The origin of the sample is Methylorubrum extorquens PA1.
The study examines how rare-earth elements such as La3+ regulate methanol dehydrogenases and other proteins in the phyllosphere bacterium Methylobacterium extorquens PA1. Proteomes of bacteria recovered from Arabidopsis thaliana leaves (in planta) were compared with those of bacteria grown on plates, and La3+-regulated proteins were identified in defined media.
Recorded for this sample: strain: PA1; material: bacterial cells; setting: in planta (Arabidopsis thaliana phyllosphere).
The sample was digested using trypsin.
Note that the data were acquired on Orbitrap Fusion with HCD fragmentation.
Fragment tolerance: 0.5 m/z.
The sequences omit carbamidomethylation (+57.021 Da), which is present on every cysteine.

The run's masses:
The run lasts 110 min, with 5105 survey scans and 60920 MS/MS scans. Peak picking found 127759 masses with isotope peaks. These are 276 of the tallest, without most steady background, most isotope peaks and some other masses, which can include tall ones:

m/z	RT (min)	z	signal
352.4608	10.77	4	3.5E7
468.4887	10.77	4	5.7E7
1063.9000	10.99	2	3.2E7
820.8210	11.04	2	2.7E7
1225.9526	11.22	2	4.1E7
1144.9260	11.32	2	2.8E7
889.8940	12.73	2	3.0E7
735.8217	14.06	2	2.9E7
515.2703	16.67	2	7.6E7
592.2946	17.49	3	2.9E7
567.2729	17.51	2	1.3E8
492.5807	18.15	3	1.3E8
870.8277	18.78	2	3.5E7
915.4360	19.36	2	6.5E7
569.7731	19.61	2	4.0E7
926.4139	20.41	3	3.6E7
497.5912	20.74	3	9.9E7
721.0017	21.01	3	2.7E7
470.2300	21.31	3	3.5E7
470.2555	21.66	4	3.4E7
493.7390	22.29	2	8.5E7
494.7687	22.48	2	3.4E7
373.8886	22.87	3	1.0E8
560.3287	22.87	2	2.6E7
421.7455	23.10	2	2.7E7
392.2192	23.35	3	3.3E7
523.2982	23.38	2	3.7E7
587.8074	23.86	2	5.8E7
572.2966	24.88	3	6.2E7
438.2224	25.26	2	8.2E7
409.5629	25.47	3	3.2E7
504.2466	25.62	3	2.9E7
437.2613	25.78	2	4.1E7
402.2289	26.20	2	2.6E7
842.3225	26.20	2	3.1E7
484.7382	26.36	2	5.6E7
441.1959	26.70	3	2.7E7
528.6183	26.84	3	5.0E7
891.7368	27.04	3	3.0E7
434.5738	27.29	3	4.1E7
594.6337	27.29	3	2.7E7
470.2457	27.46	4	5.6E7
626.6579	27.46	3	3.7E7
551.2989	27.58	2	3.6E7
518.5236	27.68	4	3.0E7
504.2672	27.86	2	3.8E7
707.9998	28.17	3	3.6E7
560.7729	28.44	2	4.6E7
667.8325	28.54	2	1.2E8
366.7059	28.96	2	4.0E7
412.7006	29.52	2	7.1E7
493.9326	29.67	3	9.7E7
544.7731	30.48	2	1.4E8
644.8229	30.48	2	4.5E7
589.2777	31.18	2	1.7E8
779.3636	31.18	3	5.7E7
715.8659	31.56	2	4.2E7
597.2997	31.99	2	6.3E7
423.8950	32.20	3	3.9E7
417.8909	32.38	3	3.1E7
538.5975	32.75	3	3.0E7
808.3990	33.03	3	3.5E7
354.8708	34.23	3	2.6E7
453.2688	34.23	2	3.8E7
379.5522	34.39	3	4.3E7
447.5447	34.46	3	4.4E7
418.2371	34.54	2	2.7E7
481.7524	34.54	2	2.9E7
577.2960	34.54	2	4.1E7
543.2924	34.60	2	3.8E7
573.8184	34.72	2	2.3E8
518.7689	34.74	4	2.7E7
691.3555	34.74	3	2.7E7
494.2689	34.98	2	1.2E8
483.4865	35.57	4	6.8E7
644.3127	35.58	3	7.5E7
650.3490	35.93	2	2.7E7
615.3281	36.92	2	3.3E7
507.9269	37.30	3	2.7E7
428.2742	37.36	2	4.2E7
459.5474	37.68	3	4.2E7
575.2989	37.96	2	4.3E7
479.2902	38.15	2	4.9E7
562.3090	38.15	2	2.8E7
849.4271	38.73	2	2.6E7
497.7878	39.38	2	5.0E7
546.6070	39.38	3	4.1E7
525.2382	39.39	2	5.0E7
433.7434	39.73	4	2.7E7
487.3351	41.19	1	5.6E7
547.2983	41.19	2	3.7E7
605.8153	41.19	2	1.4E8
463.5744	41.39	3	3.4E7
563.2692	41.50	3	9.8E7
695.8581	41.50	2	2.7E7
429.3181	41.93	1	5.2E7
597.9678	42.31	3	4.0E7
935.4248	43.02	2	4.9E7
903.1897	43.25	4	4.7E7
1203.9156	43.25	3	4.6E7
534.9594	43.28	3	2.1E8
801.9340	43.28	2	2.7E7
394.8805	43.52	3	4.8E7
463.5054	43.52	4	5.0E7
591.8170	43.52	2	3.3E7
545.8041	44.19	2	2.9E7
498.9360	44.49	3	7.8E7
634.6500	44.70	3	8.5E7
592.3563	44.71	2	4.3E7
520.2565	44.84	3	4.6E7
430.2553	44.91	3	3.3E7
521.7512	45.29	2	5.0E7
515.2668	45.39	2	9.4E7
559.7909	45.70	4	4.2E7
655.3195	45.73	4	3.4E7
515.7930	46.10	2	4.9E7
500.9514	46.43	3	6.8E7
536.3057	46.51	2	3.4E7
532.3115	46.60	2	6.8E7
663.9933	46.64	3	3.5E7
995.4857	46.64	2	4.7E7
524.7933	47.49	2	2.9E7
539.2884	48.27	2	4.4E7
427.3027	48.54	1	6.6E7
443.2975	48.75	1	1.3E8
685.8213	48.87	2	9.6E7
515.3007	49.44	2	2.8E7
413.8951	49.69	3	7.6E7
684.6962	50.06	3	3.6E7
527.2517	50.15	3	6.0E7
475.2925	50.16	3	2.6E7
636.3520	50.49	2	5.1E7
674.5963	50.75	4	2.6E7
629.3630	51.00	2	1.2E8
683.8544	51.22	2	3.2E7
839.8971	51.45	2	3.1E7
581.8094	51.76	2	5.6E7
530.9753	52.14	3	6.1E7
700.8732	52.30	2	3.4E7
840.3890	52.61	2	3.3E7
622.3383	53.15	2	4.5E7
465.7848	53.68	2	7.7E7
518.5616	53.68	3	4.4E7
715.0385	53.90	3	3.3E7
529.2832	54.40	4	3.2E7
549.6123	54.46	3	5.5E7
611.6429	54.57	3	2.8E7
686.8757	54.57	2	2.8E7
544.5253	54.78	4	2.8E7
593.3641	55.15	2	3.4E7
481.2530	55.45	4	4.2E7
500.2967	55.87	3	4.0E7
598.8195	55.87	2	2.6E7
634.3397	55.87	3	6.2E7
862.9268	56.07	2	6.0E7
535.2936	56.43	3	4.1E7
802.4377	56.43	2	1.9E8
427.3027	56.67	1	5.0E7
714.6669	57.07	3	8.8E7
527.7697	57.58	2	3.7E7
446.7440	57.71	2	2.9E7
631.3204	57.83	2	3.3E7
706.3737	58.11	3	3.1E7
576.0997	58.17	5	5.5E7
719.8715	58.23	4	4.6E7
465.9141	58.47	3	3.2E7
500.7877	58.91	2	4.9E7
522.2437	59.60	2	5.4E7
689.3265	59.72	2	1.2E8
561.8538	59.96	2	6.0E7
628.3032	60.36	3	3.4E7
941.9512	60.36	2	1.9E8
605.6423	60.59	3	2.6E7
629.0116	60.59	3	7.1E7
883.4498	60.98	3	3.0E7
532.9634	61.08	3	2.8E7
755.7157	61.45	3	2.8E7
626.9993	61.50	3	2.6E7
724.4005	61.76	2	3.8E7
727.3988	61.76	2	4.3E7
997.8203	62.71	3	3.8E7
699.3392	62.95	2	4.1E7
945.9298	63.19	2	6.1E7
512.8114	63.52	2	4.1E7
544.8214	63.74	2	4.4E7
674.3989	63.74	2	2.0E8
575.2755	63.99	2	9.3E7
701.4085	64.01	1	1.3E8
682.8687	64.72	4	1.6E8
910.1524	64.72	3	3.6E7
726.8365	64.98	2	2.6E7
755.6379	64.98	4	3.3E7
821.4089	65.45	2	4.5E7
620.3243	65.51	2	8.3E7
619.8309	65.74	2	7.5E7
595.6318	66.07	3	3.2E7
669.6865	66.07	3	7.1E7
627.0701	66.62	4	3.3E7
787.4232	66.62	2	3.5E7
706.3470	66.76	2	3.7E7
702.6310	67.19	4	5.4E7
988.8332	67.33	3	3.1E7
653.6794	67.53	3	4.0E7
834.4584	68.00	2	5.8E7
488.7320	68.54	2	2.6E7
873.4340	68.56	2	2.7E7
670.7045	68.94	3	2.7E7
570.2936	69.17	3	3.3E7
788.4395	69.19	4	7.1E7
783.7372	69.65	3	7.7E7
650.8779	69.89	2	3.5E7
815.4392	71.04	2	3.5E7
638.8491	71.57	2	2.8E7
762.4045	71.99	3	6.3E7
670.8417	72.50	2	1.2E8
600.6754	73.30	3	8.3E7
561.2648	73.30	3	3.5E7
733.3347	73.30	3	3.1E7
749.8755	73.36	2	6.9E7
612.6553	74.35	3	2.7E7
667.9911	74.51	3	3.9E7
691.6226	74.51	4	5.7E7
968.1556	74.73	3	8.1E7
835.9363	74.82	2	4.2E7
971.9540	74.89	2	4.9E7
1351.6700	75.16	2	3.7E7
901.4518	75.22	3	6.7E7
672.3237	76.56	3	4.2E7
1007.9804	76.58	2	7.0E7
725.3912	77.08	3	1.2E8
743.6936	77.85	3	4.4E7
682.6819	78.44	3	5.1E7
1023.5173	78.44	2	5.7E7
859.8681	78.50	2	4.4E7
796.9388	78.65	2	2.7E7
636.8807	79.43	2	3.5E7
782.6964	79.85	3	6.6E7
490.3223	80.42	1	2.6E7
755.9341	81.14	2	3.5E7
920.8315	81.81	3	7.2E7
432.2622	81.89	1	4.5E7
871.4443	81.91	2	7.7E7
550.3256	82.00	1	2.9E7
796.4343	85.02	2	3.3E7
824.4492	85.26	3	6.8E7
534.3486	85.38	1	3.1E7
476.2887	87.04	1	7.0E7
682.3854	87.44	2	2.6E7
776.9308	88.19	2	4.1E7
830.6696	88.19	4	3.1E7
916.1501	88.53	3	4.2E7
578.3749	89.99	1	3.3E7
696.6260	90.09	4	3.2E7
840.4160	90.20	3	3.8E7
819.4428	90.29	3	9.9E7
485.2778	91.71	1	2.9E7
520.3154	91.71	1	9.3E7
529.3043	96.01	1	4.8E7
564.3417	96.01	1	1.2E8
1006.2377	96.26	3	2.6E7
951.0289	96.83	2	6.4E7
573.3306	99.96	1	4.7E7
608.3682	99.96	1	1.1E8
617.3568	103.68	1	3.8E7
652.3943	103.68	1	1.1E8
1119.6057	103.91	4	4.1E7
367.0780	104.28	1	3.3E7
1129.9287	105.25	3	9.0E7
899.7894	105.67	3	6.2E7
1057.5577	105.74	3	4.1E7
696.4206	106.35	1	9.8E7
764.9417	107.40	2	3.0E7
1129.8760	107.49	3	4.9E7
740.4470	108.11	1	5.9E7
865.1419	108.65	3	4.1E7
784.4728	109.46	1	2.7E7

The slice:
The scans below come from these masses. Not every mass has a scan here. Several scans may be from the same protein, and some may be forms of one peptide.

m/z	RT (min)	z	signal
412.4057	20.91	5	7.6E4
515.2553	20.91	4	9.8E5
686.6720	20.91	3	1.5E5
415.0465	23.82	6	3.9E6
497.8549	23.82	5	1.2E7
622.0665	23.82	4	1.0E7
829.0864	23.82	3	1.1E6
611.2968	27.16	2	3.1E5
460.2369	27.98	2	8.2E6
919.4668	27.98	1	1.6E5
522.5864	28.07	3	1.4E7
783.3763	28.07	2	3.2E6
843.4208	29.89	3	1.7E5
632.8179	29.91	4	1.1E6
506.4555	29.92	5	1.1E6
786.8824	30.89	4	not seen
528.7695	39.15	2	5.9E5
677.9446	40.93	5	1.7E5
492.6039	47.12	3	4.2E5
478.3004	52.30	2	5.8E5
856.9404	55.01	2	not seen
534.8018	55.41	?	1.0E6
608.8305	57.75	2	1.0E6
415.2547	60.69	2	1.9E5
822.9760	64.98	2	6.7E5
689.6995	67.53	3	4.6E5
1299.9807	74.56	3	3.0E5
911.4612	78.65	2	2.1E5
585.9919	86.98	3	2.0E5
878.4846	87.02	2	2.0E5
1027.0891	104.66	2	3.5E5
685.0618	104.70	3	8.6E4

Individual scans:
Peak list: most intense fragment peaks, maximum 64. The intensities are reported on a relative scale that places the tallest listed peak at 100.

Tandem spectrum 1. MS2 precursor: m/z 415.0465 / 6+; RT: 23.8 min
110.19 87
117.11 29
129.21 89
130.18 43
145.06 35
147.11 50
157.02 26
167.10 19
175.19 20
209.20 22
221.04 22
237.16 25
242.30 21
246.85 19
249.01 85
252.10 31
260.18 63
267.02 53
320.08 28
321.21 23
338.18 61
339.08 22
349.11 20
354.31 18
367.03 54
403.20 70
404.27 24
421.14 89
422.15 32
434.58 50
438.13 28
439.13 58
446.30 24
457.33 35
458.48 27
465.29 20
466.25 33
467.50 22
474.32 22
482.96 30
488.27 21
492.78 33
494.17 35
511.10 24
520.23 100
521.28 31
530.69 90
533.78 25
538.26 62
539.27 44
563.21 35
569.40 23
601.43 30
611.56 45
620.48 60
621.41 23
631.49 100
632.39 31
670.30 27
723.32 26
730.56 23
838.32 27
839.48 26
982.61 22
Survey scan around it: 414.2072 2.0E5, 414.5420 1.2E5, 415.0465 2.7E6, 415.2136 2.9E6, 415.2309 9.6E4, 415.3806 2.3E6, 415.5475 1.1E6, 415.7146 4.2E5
Annotation:
- 147.11: y1 +K
- 260.18: y2 +I
- 446.30: y4 +GE
- 631.49: y6 +GK
- 730.56: y7 +V
- 982.61: y9 +DH
- 620.48: y12++ +GTV
- 670.30: y13++ +V
- 492.78: y14+++ +H
- 530.69: y16+++ +GG
- 267.02: b2 +EH
- 338.18: b3 +A
- 439.13: b4 +T
- 538.26: b5 +V
- 320.08: b3-H2O
- 421.14: b4-H2O
- 520.23: b5-H2O
- 110.19: immonium H
- 422.15: b4-H2O 13C
- 521.28: b5-H2O 13C
- 632.39: y6 13C
Peptide matches:
* EHATVVGSDGGHVGTVDHVGKGEIK (secure)
Source protein: Uncharacterized protein (BK022_00485, A0A1S1PAS7, Methylorubrum extorquens)

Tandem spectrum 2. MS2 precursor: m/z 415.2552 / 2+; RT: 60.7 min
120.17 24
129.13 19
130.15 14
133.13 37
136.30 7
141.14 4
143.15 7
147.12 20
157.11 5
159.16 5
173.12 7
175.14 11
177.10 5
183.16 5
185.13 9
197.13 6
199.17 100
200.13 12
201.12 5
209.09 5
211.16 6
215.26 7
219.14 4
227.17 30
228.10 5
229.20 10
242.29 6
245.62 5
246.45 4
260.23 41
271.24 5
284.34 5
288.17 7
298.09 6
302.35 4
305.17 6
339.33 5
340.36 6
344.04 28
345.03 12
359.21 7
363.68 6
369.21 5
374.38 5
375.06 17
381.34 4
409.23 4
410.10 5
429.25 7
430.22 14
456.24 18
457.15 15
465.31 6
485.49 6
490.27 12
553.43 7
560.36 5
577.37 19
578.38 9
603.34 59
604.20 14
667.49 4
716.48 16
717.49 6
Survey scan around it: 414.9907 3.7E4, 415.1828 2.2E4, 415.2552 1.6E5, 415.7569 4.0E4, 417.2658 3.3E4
Annotation:
- 147.12: y1 +K
- 260.23: y2 +L
- 603.34: y5 +DID
- 716.48: y6 +I
- 227.17: b2 +LI
- 129.13: y1-H2O
- 209.09: b2-H2O
- 199.17: a2
- 604.20: y5 13C
- 717.49: y6 13C
Peptide matches:
* LIDIDLK (favoured)
Source protein: UDP-N-acetylmuramate--L-alanine ligase (murC, A9VWV4, Methylorubrum extorquens), if the peptide is right

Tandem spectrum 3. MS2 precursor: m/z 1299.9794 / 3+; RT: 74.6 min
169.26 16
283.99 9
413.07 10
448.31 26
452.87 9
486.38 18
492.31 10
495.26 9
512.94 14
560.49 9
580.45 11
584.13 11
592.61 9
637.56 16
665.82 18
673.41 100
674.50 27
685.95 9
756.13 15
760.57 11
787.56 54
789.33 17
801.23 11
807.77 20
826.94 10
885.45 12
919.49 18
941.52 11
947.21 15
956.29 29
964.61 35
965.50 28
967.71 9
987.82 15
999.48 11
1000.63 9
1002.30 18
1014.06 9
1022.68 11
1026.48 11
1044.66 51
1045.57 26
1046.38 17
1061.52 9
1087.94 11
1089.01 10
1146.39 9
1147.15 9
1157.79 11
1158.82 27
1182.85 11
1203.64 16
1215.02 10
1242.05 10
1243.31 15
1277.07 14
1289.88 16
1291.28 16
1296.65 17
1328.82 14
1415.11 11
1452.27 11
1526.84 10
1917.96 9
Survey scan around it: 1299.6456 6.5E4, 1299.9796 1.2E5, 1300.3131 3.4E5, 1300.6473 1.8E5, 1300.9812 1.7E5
Annotation:
- 448.31: y4
- 673.41: y6 +PQ
- 787.56: y7 +N
- 987.82: y9 +SL
- 1044.66: y10 +G
- 1157.79: y11 +I
- 1328.82: y13 +GN
- 964.61: y20++
- 1243.31: y37+++
- 486.38: b5
- 1242.05: b25++
- 1526.84: y15-H2O
- 1296.65: b13-H2O
- 674.50: y6 13C
- 1045.57: y10 13C
Peptide matches:
* AVDEAMNSGKPTLINAEIDPAAGSESGNIGSLNPQSTLK isolated at M+1 (probable)
Source protein: Oxalyl-CoA decarboxylase (oxc, A0AAX3WLK0, Methylorubrum extorquens)

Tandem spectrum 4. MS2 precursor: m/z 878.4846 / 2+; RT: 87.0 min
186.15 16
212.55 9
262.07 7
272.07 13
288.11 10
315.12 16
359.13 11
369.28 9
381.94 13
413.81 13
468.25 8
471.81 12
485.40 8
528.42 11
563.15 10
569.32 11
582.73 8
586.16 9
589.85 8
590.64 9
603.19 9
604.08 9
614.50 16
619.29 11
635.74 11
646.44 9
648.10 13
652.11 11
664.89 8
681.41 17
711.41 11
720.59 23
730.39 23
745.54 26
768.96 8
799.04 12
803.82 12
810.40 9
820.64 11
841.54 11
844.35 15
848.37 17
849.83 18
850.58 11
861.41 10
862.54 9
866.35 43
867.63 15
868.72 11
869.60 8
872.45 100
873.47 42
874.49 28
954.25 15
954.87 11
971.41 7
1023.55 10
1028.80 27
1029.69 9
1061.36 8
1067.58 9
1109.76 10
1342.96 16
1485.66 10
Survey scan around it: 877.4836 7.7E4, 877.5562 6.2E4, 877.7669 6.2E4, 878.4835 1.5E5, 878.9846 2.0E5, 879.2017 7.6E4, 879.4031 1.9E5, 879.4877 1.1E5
Annotation:
- 288.11: y2 +IR
- 359.13: y3 +A
- 646.44: y6 +VST
- 745.54: y7 +V
- 844.35: y8 +V
- 1028.80: y10 +AL
- 1342.96: y13 +ENA
- 315.12: b3 +AEN
- 711.41: b7-NH3
- 1029.69: y10 13C
Peptide matches:
* AENVENAALVVVSTAIR (probable)
Source protein: UDP-N-acetylmuramate--L-alanine ligase (murC, A9VWV4, Methylorubrum extorquens)

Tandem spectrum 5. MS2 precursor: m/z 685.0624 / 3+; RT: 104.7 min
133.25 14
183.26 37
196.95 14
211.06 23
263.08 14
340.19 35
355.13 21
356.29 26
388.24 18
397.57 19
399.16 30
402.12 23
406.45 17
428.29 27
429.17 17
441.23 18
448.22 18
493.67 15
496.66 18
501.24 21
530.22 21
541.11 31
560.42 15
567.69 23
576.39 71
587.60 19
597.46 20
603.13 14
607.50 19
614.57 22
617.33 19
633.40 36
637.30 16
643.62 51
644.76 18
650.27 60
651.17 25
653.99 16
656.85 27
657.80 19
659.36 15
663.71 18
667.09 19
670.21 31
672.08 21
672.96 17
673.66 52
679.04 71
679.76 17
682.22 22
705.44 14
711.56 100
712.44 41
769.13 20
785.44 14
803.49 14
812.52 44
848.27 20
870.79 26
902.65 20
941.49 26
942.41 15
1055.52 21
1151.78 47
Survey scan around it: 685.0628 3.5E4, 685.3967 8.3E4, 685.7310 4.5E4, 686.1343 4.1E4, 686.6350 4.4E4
Annotation:
- 388.24: y4
- 501.24: y5 +L
- 614.57: y6 +L
- 711.56: y7 +P
- 356.29: y7++
- 812.52: y8 +T
- 941.49: y9 +E
- 1151.78: y11 +PL
- 576.39: y11++
- 428.29: b5
- 803.49: b8 +IVY
- 902.65: b9 +V
- 672.08: b13++
- 597.46: y6-NH3
- 785.44: b8-H2O
- 679.04: precursor-H2O+++
- 712.44: y7 13C
- 942.41: y9 13C
Peptide matches:
* AAVADIVYVPLETPLLAAAR (secure)
Source protein: Shikimate dehydrogenase (NADP(+)) (aroE, B7KUC5, Methylorubrum extorquens)

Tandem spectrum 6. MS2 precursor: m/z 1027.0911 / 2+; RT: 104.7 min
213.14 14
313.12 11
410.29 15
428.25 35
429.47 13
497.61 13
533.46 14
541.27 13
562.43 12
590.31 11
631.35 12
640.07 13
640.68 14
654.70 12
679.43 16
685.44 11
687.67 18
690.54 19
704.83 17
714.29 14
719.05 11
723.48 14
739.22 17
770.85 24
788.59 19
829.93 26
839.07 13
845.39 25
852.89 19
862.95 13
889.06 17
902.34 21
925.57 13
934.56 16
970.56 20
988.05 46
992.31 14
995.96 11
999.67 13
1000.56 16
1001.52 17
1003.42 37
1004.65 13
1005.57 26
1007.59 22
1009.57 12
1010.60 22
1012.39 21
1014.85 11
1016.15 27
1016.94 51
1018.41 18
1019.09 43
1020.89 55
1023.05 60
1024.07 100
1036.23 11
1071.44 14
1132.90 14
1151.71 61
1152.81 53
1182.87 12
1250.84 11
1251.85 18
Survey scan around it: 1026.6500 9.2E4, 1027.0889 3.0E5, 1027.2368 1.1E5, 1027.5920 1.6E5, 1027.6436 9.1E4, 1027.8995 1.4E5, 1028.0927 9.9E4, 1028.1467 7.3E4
The same neutral mass as scan 5, in a different charge state and at about the same time. The peaks in common include that scan's b5, b9 and y11.
Annotation:
- 1151.71: y11
- 1250.84: y12 +V
- 313.12: b4
- 428.25: b5 +D
- 541.27: b6 +I
- 902.34: b9 +VYV
- 999.67: b10 +P
- 410.29: b5-H2O
- 1018.41: precursor-H2O++
- 1152.81: y11 13C
Peptide matches:
* AAVADIVYVPLETPLLAAAR (probable)
Source protein: Shikimate dehydrogenase (NADP(+)) (aroE, B7KUC5, Methylorubrum extorquens)

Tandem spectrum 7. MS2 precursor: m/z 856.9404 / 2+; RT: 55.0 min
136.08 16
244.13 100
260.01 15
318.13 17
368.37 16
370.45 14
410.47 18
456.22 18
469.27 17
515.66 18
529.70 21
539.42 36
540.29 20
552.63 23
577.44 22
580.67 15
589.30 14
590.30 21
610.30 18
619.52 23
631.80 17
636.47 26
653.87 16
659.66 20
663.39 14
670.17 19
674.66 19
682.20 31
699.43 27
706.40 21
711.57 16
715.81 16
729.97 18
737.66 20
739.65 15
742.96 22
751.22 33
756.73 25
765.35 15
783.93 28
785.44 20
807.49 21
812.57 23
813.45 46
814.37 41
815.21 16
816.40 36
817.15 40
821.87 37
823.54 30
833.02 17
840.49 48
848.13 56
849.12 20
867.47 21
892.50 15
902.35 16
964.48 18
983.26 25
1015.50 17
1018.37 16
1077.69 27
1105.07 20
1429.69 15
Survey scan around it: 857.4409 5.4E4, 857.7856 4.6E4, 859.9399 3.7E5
Annotation:
- 636.47: y6
- 751.22: b7
- 964.48: b10 +AAA
- 1077.69: b11 +I
- 1429.69: y15-NH3
- 848.13: precursor-H2O++
Peptide matches:
* HEQNAGNAAAIAGFLTK (probable)
Source protein: Oxalyl-CoA decarboxylase (oxc, A0AAX3WLK0, Methylorubrum extorquens)

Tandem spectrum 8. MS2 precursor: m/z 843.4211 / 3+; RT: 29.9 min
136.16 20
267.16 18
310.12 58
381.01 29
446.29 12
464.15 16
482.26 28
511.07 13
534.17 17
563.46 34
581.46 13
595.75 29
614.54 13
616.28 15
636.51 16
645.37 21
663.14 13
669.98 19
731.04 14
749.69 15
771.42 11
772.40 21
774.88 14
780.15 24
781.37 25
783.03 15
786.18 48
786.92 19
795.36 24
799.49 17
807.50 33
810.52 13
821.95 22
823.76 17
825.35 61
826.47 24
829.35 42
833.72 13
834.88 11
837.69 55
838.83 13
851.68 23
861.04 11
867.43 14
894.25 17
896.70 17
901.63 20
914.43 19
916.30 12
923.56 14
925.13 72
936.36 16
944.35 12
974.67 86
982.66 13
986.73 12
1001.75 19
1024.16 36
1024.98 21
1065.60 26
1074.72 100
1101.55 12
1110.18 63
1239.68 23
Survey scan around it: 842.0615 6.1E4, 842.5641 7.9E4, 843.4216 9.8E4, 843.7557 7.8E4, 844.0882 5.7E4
Against scan 1, this peptide measures about 43.01 Da heavier. Shared peaks include that scan's y4, y9 and y13++. Shifted by that mass: that scan's b2 to 310.12, b3 to 381.01, b4 to 482.26, b5 to 581.46.
Annotation:
- 446.29: y4
- 867.43: y8
- 982.66: y9 +D
- 1239.68: y12 +GTV
- 669.98: y13++ +V
- 795.36: y16++ +GGH
- 896.70: y18++ +SD
- 925.13: y19++ +G
- 974.67: y20++ +V
- 1024.16: y21++ +V
- 1074.72: y22++ +T
- 1110.18: y23++ +A
- 786.18: y24+++ +H
- 310.12: b2 +(carb)-EH
- 381.01: b3 +A
- 482.26: b4 +T
- 581.46: b5 +V
- 595.75: b12++
- 645.37: b13++ +V
- 464.15: b4-H2O
- 636.51: b13-H2O++
- 837.69: precursor-H2O+++
Peptide matches:
* (carb)-EHATVVGSDGGHVGTVDHVGKGEIK (uncertain)
Source protein: Uncharacterized protein (BK022_00485, A0A1S1PAS7, Methylorubrum extorquens), if the peptide is right

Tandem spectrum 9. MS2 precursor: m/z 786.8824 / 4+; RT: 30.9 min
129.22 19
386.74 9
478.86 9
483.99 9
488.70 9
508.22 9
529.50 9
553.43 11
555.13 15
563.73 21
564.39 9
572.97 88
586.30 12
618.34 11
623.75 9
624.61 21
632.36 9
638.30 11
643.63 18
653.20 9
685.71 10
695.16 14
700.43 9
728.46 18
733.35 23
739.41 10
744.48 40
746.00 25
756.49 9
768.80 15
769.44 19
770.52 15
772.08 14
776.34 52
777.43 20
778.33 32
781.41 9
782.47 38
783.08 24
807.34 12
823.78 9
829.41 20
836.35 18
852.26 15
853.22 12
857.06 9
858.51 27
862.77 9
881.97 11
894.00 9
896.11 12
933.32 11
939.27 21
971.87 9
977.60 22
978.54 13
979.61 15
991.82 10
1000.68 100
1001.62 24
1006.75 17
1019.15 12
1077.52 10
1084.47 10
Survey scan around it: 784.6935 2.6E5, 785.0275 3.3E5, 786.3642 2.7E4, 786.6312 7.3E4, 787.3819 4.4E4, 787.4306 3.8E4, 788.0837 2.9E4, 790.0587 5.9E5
Annotation: -
Peptide matches: not identified

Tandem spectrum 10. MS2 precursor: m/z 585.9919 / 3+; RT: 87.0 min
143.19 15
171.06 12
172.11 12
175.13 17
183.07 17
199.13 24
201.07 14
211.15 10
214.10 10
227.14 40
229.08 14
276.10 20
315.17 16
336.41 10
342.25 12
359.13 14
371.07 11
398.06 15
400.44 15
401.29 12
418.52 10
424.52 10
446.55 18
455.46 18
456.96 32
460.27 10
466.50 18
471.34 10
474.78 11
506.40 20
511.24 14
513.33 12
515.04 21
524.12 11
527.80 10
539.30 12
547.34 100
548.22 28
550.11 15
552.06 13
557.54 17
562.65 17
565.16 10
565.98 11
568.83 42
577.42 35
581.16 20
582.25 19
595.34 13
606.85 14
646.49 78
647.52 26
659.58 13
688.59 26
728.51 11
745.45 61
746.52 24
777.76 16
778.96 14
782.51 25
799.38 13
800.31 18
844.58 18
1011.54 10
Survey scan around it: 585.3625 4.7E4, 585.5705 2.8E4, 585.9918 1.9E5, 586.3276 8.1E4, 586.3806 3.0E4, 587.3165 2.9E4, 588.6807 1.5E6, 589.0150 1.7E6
Same neutral mass as scan 4, in a different charge state and at about the same time. The peaks in common include scan 4's b3, y3, y6, y7 and y8.
Annotation:
- 175.13: y1 +R
- 359.13: y3 +AI
- 460.27: y4 +T
- 547.34: y5 +S
- 646.49: y6 +V
- 745.45: y7 +V
- 844.58: y8 +V
- 515.04: y10++ +AL
- 201.07: b2 +AE
- 315.17: b3 +N
- 799.38: b8
- 400.44: b8++
- 456.96: b9++ +L
- 1011.54: b10 +V
- 342.25: y3-NH3
- 183.07: b2-H2O
- 728.51: b7 or y7-NH3
- 548.22: y5 13C
- 647.52: y6 13C
- 746.52: y7 13C
Peptide matches:
* AENVENAALVVVSTAIR (secure)
Source protein: UDP-N-acetylmuramate--L-alanine ligase (murC, A9VWV4, Methylorubrum extorquens)

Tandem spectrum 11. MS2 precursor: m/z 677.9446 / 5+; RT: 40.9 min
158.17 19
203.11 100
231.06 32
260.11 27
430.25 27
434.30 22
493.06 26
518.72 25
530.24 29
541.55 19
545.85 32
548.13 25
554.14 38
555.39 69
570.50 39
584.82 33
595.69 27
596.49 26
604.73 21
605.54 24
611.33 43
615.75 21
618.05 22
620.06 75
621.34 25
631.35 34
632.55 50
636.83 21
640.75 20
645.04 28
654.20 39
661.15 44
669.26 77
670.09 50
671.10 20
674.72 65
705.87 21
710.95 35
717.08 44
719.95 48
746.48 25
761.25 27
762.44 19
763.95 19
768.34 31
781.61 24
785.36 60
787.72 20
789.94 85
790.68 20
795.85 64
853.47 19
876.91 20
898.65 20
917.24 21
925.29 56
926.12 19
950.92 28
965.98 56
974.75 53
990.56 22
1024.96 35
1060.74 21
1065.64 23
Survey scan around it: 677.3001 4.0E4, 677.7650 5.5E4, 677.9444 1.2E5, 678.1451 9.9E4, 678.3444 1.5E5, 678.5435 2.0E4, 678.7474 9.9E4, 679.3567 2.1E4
Annotation:
- 260.11: y2 +IK
- 631.35: y6
- 434.30: y8++ +HV
- 541.55: y10++ +VD
- 795.85: y16++
- 925.29: y19++ +GSD
- 974.75: y20++ +V
- 231.06: b2 +MV
- 620.06: b11++
- 719.95: b13++ +TV
- 1024.96: b20++
- 203.11: a2
- 674.72: precursor-H2O^5
Peptide matches:
* MVDASQIREHATVVGSDGGHVGTVDHVGKGEIK (probable)
Source protein: Uncharacterized protein (BK022_00485, A0A1S1PAS7, Methylorubrum extorquens)

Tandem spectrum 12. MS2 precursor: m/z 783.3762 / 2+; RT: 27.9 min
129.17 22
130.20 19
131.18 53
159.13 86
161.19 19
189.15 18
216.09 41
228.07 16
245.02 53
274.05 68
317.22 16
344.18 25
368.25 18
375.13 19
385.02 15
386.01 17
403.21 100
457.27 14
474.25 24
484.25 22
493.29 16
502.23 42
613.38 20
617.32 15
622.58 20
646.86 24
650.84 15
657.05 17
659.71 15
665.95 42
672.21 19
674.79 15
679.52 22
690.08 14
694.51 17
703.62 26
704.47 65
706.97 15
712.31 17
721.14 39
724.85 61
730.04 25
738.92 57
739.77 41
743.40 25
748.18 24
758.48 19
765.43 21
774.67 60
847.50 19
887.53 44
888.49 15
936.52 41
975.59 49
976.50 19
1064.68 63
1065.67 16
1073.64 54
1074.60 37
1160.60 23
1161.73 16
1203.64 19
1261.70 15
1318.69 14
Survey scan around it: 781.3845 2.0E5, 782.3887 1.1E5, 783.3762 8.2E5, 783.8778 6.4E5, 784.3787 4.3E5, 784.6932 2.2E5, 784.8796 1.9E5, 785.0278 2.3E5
Annotation:
- 161.19: y2 +AA
- 493.29: y6
- 936.52: y9 +KEW
- 1064.68: y10 +K
- 646.86: y12++ +EV
- 704.47: y13++ +D
- 274.05: b3 +SAD
- 403.21: b4 +E
- 502.23: b5 +V
- 758.48: b7 +KK
- 887.53: b8 +E
- 1073.64: b9 +W
- 1160.60: b10 +S
- 1261.70: b11 +T
- 738.92: b14++ +SGA
- 484.25: b5-H2O
- 613.38: b6-NH3
- 131.18: a2
- 375.13: a4
- 474.25: a5
- 774.67: precursor-H2O++
- 888.49: b8 13C
- 1065.67: y10 13C
- 1074.60: b9 13C
- 1161.73: b10 13C
Peptide matches:
* SADEVKKEWSTSGAA (secure)
Source protein: Uncharacterized protein (BK022_00485, A0A1S1PAS7, Methylorubrum extorquens)

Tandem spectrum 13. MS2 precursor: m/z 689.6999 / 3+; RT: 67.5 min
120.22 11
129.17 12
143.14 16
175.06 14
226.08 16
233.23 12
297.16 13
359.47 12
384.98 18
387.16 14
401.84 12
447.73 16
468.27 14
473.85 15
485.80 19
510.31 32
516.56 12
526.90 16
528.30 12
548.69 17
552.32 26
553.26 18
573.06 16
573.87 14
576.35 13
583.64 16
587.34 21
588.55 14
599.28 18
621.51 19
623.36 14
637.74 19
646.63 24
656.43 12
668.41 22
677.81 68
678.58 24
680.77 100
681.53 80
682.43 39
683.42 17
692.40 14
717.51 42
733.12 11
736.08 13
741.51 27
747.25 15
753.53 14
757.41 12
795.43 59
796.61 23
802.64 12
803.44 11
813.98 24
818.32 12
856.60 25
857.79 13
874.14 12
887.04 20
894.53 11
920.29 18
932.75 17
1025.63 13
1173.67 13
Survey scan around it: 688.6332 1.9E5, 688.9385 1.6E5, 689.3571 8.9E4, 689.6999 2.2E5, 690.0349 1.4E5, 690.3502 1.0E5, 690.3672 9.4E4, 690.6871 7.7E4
Annotation:
- 175.06: y1 +R
- 401.84: y7++
- 1173.67: y11
- 795.43: b7
- 894.53: b8 +V
- 447.73: b8++
- 552.32: b5-NH3
- 587.34: y5 or y11++
- 796.61: b7 13C
Peptide matches:
* ERPDAILVNEGANTLDLAR (secure)
Source protein: Oxalyl-CoA decarboxylase (oxc, A0AAX3WLK0, Methylorubrum extorquens)

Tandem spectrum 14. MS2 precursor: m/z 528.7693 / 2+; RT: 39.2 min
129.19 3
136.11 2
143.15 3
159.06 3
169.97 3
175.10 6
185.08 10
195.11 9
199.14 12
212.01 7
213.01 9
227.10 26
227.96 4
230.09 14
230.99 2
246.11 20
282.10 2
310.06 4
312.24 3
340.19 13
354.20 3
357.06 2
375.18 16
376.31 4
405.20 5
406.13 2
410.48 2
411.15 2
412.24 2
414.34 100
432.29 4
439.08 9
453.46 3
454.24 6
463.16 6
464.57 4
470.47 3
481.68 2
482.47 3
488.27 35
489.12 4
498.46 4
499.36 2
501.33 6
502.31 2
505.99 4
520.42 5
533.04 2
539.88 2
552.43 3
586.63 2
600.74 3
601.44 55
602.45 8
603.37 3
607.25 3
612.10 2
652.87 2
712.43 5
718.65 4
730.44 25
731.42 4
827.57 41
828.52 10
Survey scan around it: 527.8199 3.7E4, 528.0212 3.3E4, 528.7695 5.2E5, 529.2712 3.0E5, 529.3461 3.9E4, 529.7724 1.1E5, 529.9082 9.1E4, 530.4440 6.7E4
Annotation:
- 175.10: y1 +R
- 246.11: y2 +A
- 375.18: y3 +E
- 488.27: y4 +I
- 601.44: y5 +L
- 730.44: y6 +E
- 827.57: y7 +P
- 414.34: y7++
- 230.09: b2 +DN
- 712.43: y6-H2O
- 212.01: b2-H2O
- 213.01: b2-NH3
- 310.06: b3-NH3
- 439.08: b4-NH3
- 376.31: y3 13C
- 489.12: y4 13C
- 602.45: y5 13C
- 731.42: y6 13C
- 828.52: y7 13C
Peptide matches:
* DNPELIEAR (secure)
Source protein: UDP-N-acetylmuramate--L-alanine ligase (murC, A9VWV4, Methylorubrum extorquens)

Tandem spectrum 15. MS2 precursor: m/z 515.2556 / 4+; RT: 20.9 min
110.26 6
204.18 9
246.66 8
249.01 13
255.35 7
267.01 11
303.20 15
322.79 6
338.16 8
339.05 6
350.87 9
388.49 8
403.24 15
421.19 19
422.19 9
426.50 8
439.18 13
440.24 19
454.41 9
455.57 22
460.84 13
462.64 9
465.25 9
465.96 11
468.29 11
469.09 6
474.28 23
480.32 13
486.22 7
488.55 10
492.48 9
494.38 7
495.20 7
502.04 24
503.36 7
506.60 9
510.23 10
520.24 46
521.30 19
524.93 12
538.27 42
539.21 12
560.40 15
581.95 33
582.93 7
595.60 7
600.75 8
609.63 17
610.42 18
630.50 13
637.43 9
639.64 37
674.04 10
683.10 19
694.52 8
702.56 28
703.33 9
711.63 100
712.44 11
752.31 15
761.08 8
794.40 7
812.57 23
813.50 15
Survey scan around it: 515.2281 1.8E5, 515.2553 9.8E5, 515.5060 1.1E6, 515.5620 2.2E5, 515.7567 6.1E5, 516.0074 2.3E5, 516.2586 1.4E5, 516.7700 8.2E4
Relative to scan 1, the neutral mass is about 427.24 Da lighter. The peaks in common include that scan's b2, b3, b4 and b5. Moved by the same mass, divided by the ion's charge: scan 1's y6 to 204.18 (y2 here), y7 to 303.20 (y3 here), y16+++ to 388.49 (y12+++ here).
Annotation:
- 204.18: y2 +GK
- 303.20: y3 +V
- 440.24: y4 +H
- 812.57: y8
- 524.93: y10++ +HV
- 581.95: y12++ +GG
- 388.49: y12+++
- 639.64: y13++ +D
- 683.10: y14++ +S
- 711.63: y15++ +G
- 761.08: y16++ +V
- 267.01: b2 +EH
- 338.16: b3 +A
- 439.18: b4 +T
- 538.27: b5 +V
- 637.43: b6 +V
- 794.40: y8-H2O
- 249.01: b2-H2O
- 520.24: b5-H2O
- 110.26: immonium H
- 521.30: b5-H2O 13C
- 539.21: b5 13C
- 813.50: y8 13C
Peptide matches:
* EHATVVGSDGGHVGTVDHVGK (secure)
Source protein: Uncharacterized protein (BK022_00485, A0A1S1PAS7, Methylorubrum extorquens)

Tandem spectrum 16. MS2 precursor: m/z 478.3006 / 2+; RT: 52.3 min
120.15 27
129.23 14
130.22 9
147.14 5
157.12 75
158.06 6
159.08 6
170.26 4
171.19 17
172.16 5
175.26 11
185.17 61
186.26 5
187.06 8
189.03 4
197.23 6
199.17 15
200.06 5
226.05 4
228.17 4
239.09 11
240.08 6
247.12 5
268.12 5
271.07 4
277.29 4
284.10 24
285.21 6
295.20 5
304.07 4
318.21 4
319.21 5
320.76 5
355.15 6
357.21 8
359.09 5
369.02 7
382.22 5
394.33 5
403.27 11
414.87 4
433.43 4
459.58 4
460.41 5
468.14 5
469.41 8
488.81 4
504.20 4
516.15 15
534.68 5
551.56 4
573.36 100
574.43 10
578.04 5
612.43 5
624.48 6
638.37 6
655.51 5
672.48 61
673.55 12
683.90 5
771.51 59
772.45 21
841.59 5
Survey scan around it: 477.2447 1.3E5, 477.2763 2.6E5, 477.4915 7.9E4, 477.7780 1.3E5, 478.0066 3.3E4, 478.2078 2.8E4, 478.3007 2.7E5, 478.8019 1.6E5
Annotation:
- 175.26: y1 +R
- 403.27: y3 +VE
- 573.36: y5 +GL
- 672.48: y6 +V
- 771.51: y7 +V
- 185.17: b2 +AI
- 284.10: b3 +V
- 655.51: y6-NH3
- 157.12: a2
- 624.48: a7
- 469.41: precursor-H2O++
- 574.43: y5 13C
- 673.55: y6 13C
- 772.45: y7 13C
Peptide matches:
* AIVVGLVER (secure)
Source protein: Shikimate dehydrogenase (NADP(+)) (aroE, B7KUC5, Methylorubrum extorquens)

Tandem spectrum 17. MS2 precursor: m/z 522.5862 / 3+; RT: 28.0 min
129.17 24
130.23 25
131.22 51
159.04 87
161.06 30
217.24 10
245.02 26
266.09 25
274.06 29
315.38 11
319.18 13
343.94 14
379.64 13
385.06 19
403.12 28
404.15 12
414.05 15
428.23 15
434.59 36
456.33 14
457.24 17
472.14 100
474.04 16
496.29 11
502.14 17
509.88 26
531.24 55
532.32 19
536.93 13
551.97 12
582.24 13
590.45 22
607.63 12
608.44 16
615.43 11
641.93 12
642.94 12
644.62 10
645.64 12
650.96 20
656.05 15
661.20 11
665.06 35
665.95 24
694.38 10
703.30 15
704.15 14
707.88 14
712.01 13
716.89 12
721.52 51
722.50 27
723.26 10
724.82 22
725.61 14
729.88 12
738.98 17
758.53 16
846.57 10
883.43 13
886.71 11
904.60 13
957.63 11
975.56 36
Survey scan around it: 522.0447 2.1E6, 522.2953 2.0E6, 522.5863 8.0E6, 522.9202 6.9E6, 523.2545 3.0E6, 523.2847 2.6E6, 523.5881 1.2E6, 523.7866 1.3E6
Same neutral mass as scan 12, in a different charge state and at about the same time. Shared peaks include scan 12's b3, b4, b5, b14++ and y2.
Annotation:
- 161.06: y2 +AA
- 582.24: y11++
- 274.06: b3 +SAD
- 403.12: b4 +E
- 502.14: b5 +V
- 379.64: b7++ +KK
- 703.30: b13++
- 738.98: b14++ +A
- 385.06: b4-H2O
Peptide matches:
* SADEVKKEWSTSGAA (secure)
Source protein: Uncharacterized protein (BK022_00485, A0A1S1PAS7, Methylorubrum extorquens)

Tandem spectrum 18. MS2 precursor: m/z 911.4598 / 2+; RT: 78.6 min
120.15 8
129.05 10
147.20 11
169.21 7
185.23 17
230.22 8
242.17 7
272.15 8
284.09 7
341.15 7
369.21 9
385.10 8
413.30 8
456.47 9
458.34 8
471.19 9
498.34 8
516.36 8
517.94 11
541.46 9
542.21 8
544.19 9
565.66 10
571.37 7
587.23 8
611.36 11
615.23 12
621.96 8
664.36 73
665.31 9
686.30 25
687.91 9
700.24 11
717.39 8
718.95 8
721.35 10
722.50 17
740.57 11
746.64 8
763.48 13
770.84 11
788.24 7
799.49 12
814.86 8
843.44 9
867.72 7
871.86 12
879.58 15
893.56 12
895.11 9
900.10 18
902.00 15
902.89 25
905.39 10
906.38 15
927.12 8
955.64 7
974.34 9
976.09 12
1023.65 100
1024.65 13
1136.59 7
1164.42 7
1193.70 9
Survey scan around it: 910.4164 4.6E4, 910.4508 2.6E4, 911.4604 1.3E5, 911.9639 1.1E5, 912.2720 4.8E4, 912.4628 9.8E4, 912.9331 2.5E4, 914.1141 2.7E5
Annotation:
- 147.20: y1 +K
- 664.36: y6
- 763.48: y7 +V
- 1023.65: y9 +PY
- 1136.59: y10 +I
- 1193.70: y11 +G
- 185.23: b2 +AL
- 413.30: b4 +VE
- 686.30: b7 +ESG
- 799.49: b8 +I
- 611.36: b6-H2O
- 665.31: y6 13C
- 1024.65: y9 13C
Peptide matches:
* ALVEESGIPYVPMSMAK (secure)
Source protein: Oxalyl-CoA decarboxylase (oxc, A0AAX3WLK0, Methylorubrum extorquens)

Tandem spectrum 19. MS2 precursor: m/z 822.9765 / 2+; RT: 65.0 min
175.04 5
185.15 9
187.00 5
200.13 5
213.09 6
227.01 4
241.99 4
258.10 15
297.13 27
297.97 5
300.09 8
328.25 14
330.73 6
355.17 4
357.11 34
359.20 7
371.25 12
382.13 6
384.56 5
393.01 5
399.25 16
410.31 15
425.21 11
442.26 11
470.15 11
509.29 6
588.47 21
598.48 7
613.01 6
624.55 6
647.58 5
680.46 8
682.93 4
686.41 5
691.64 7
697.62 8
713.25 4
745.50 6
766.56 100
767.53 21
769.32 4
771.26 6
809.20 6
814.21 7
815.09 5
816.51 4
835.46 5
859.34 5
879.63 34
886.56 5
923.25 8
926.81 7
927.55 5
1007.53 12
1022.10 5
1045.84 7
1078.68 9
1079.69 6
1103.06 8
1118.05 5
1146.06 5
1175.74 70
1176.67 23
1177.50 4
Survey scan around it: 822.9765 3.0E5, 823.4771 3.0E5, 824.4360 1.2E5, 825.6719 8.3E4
Annotation:
- 175.04: y1 +R
- 359.20: y3 +IA
- 598.48: y6 +PAA
- 766.56: y8 +PA
- 879.63: y9 +L
- 1007.53: y10 +Q
- 1078.68: y11 +A
- 1175.74: y12 +P
- 588.47: y12++
- 213.09: b2 +VI
- 328.25: b3 +D
- 399.25: b4 +A
- 470.15: b5 +A
- 185.15: a2
- 371.25: a4
- 442.26: a5
- 814.21: precursor-H2O++
- 767.53: y8 13C
- 1079.69: y11 13C
- 1176.67: y12 13C
Peptide matches:
* VIDAAPAQLPAPAAIAR (secure)
Source protein: Oxalyl-CoA decarboxylase (oxc, A0AAX3WLK0, Methylorubrum extorquens)

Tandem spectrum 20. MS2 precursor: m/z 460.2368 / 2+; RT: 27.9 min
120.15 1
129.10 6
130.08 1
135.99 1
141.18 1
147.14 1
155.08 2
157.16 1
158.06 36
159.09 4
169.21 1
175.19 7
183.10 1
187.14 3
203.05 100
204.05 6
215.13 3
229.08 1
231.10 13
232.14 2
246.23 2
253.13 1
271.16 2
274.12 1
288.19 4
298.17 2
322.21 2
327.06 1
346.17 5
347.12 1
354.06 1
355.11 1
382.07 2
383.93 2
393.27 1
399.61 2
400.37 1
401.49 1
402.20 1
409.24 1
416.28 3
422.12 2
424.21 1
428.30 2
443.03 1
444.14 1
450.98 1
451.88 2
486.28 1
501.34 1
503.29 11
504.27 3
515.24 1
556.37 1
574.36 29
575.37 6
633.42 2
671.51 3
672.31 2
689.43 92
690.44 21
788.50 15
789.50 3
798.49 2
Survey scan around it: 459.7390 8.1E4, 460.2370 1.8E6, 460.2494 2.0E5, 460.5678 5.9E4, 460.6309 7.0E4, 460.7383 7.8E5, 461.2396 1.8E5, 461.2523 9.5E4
Annotation:
- 175.19: y1 +R
- 288.19: y2 +I
- 416.28: y3 +Q
- 503.29: y4 +S
- 574.36: y5 +A
- 689.43: y6 +D
- 788.50: y7 +V
- 231.10: b2 +MV
- 346.17: b3 +D
- 504.27: b5 +AS
- 158.06: y1-NH3
- 271.16: y2-NH3
- 671.51: y6-H2O
- 203.05: a2
- 575.37: y5 13C
- 690.44: y6 13C
- 789.50: y7 13C
Peptide matches:
* MVDASQIR (secure)
Source protein: Uncharacterized protein (BK022_00485, A0A1S1PAS7, Methylorubrum extorquens)

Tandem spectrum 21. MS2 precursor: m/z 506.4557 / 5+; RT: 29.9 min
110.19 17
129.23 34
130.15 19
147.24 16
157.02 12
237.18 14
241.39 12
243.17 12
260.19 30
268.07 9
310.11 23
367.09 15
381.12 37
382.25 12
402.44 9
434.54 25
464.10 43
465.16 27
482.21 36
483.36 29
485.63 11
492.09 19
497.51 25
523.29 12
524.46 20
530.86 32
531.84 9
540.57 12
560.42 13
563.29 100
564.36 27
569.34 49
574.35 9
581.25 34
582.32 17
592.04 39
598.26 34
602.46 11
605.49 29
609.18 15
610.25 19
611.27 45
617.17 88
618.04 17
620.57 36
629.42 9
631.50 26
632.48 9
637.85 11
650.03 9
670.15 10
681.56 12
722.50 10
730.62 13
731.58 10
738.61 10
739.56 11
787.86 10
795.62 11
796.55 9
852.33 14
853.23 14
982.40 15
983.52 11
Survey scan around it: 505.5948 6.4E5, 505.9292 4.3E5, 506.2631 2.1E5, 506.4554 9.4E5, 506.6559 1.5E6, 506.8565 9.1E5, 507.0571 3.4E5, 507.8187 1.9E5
Compared with scan 1, this peptide measures about 43.01 Da heavier. Recurring here: that scan's y1, y2, y6, y9, y12++, y13++ and y16+++. Moved by the same mass: that scan's b2 to 310.11, b3 to 381.12, b4 to 482.21, b5 to 581.25.
Annotation:
- 147.24: y1 +K
- 260.19: y2 +I
- 574.35: y5 +KGE
- 631.50: y6 +G
- 982.40: y9 +DHV
- 620.57: y12++ +GTV
- 670.15: y13++ +V
- 738.61: y14++ +H
- 795.62: y16++ +GG
- 530.86: y16+++
- 853.23: y17++ +D
- 569.34: y17+++
- 598.26: y18+++ +S
- 617.17: y19+++ +G
- 310.11: b2 +(carb)-EH
- 381.12: b3 +A
- 482.21: b4 +T
- 581.25: b5 +V
- 243.17: y2-NH3
- 563.29: b5-H2O
- 110.19: immonium H
- 382.25: b3 13C
- 564.36: b5-H2O 13C
- 582.32: b5 13C
- 632.48: y6 13C
- 983.52: y9 13C
Peptide matches:
* (carb)-EHATVVGSDGGHVGTVDHVGKGEIK (probable)
Source protein: Uncharacterized protein (BK022_00485, A0A1S1PAS7, Methylorubrum extorquens)

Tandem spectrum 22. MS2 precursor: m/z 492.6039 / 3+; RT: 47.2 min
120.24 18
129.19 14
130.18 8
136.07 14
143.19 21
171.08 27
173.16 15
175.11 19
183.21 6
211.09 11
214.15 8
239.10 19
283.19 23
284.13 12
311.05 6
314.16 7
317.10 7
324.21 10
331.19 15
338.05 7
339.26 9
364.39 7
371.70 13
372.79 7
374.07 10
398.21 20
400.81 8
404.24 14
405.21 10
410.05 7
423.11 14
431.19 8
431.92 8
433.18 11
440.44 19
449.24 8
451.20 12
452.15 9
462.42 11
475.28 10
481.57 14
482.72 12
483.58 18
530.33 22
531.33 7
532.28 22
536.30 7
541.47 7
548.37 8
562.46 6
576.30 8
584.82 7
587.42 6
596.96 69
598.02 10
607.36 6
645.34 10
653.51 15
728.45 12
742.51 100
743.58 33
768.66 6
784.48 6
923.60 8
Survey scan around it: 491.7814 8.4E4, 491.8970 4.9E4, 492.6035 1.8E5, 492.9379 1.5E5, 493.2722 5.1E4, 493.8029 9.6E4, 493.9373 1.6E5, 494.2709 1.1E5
Annotation:
- 175.11: y1 +R
- 317.10: y3 +AA
- 374.07: y4 +G
- 532.28: y6 +SA
- 645.34: y7 +L
- 742.51: y8 +P
- 371.70: y8++
- 440.44: y9++ +H
- 548.37: y11++ +DT
- 596.96: y12++ +P
- 653.51: y13++ +L
- 171.08: b2 +GL
- 314.16: y7-H2O++
- 743.58: y8 13C
Peptide matches:
* GLLPDTHPLSAGAAR (secure)
Source protein: Oxalyl-CoA decarboxylase (oxc, A0AAX3WLK0, Methylorubrum extorquens)

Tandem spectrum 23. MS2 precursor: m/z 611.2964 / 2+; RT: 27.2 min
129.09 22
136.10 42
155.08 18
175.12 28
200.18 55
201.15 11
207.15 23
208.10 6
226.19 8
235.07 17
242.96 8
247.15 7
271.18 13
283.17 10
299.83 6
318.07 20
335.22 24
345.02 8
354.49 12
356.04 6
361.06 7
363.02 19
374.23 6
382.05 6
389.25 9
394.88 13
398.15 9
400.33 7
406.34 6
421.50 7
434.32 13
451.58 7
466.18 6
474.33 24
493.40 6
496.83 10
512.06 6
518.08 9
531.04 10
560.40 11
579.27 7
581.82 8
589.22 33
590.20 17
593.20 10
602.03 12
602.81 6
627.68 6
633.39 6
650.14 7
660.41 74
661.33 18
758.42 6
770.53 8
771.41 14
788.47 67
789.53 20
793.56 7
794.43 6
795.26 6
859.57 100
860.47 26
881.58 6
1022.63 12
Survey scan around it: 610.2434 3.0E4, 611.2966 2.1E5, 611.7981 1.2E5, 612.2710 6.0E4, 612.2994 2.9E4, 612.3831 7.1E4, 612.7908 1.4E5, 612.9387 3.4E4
Annotation:
- 175.12: y1 +R
- 474.33: y4 +EAV
- 589.22: y5 +D
- 660.41: y6 +A
- 788.47: y7 +Q
- 394.88: y7++
- 859.57: y8 +A
- 1022.63: y9 +Y
- 512.06: y9++
- 129.09: b2 +GA
- 200.18: b3 +A
- 434.32: b5 +YA
- 633.39: b7 +QA
- 770.53: y7-H2O
- 771.41: y7-NH3
- 335.22: a4
- 406.34: a5
- 136.10: immonium Y
- 590.20: y5 13C
- 661.33: y6 13C
- 789.53: y7 13C
- 860.47: y8 13C
Peptide matches:
* GAAYAQADEAVR (secure)
Source protein: Oxalyl-CoA decarboxylase (oxc, A0AAX3WLK0, Methylorubrum extorquens)

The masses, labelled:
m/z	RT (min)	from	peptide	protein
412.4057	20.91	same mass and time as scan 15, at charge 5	EHATVVGSDGGHVGTVDHVGK	Uncharacterized protein (A0A1S1PAS7)
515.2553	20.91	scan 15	EHATVVGSDGGHVGTVDHVGK	Uncharacterized protein (A0A1S1PAS7)
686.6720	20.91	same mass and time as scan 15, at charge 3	EHATVVGSDGGHVGTVDHVGK	Uncharacterized protein (A0A1S1PAS7)
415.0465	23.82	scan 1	EHATVVGSDGGHVGTVDHVGKGEIK	Uncharacterized protein (A0A1S1PAS7)
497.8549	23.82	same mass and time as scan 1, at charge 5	EHATVVGSDGGHVGTVDHVGKGEIK	Uncharacterized protein (A0A1S1PAS7)
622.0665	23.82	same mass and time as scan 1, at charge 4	EHATVVGSDGGHVGTVDHVGKGEIK	Uncharacterized protein (A0A1S1PAS7)
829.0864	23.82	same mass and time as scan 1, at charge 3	EHATVVGSDGGHVGTVDHVGKGEIK	Uncharacterized protein (A0A1S1PAS7)
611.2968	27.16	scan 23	GAAYAQADEAVR	oxc
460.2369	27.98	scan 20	MVDASQIR	Uncharacterized protein (A0A1S1PAS7)
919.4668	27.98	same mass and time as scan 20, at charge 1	MVDASQIR	Uncharacterized protein (A0A1S1PAS7)
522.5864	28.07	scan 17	SADEVKKEWSTSGAA	Uncharacterized protein (A0A1S1PAS7)
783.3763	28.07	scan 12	SADEVKKEWSTSGAA	Uncharacterized protein (A0A1S1PAS7)
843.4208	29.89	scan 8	(carb)-EHATVVGSDGGHVGTVDHVGKGEIK (uncertain)	Uncharacterized protein (A0A1S1PAS7), if the peptide is right
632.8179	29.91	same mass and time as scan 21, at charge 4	(carb)-EHATVVGSDGGHVGTVDHVGKGEIK	Uncharacterized protein (A0A1S1PAS7)
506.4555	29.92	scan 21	(carb)-EHATVVGSDGGHVGTVDHVGKGEIK	Uncharacterized protein (A0A1S1PAS7)
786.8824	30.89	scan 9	no label	-
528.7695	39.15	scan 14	DNPELIEAR	murC
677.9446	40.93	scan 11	MVDASQIREHATVVGSDGGHVGTVDHVGKGEIK	Uncharacterized protein (A0A1S1PAS7)
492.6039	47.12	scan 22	GLLPDTHPLSAGAAR	oxc
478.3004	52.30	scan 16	AIVVGLVER	aroE
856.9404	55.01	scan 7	HEQNAGNAAAIAGFLTK	oxc
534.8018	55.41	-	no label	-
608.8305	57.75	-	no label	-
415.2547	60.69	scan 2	LIDIDLK (uncertain)	murC, if the peptide is right
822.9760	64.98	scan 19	VIDAAPAQLPAPAAIAR	oxc
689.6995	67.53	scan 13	ERPDAILVNEGANTLDLAR	oxc
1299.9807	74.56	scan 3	AVDEAMNSGKPTLINAEIDPAAGSESGNIGSLNPQSTLK isolated at M+1	oxc
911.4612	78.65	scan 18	ALVEESGIPYVPMSMAK	oxc
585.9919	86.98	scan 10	AENVENAALVVVSTAIR	murC
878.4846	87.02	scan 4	AENVENAALVVVSTAIR	murC
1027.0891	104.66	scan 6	AAVADIVYVPLETPLLAAAR	aroE
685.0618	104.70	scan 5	AAVADIVYVPLETPLLAAAR	aroE

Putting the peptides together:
- Scans 1, 11, 12, 15, 17, 20 and 21: 5 peptides of Uncharacterized protein (BK022_00485, A0A1S1PAS7, Methylorubrum extorquens). These scans cover residues 1-33 and 66-80 of its 80 residues. Scan 8 may belong here too.
- Scans 3, 7, 13, 18, 19, 22 and 23: 7 peptides of Oxalyl-CoA decarboxylase (oxc, A0AAX3WLK0, Methylorubrum extorquens). These scans cover residues 69-85, 203-219, 237-280, 404-422 and 543-581 of its 583 residues.
- Scans 4, 10 and 14: 2 peptides of UDP-N-acetylmuramate--L-alanine ligase (murC, A9VWV4, Methylorubrum extorquens). These scans cover residues 61-77 and 79-87 of its 468 residues. Scan 2 may belong here too.
- Scans 5, 6 and 16: 2 peptides of Shikimate dehydrogenase (NADP(+)) (aroE, B7KUC5, Methylorubrum extorquens). These scans cover residues 147-155 and 223-242 of its 288 residues.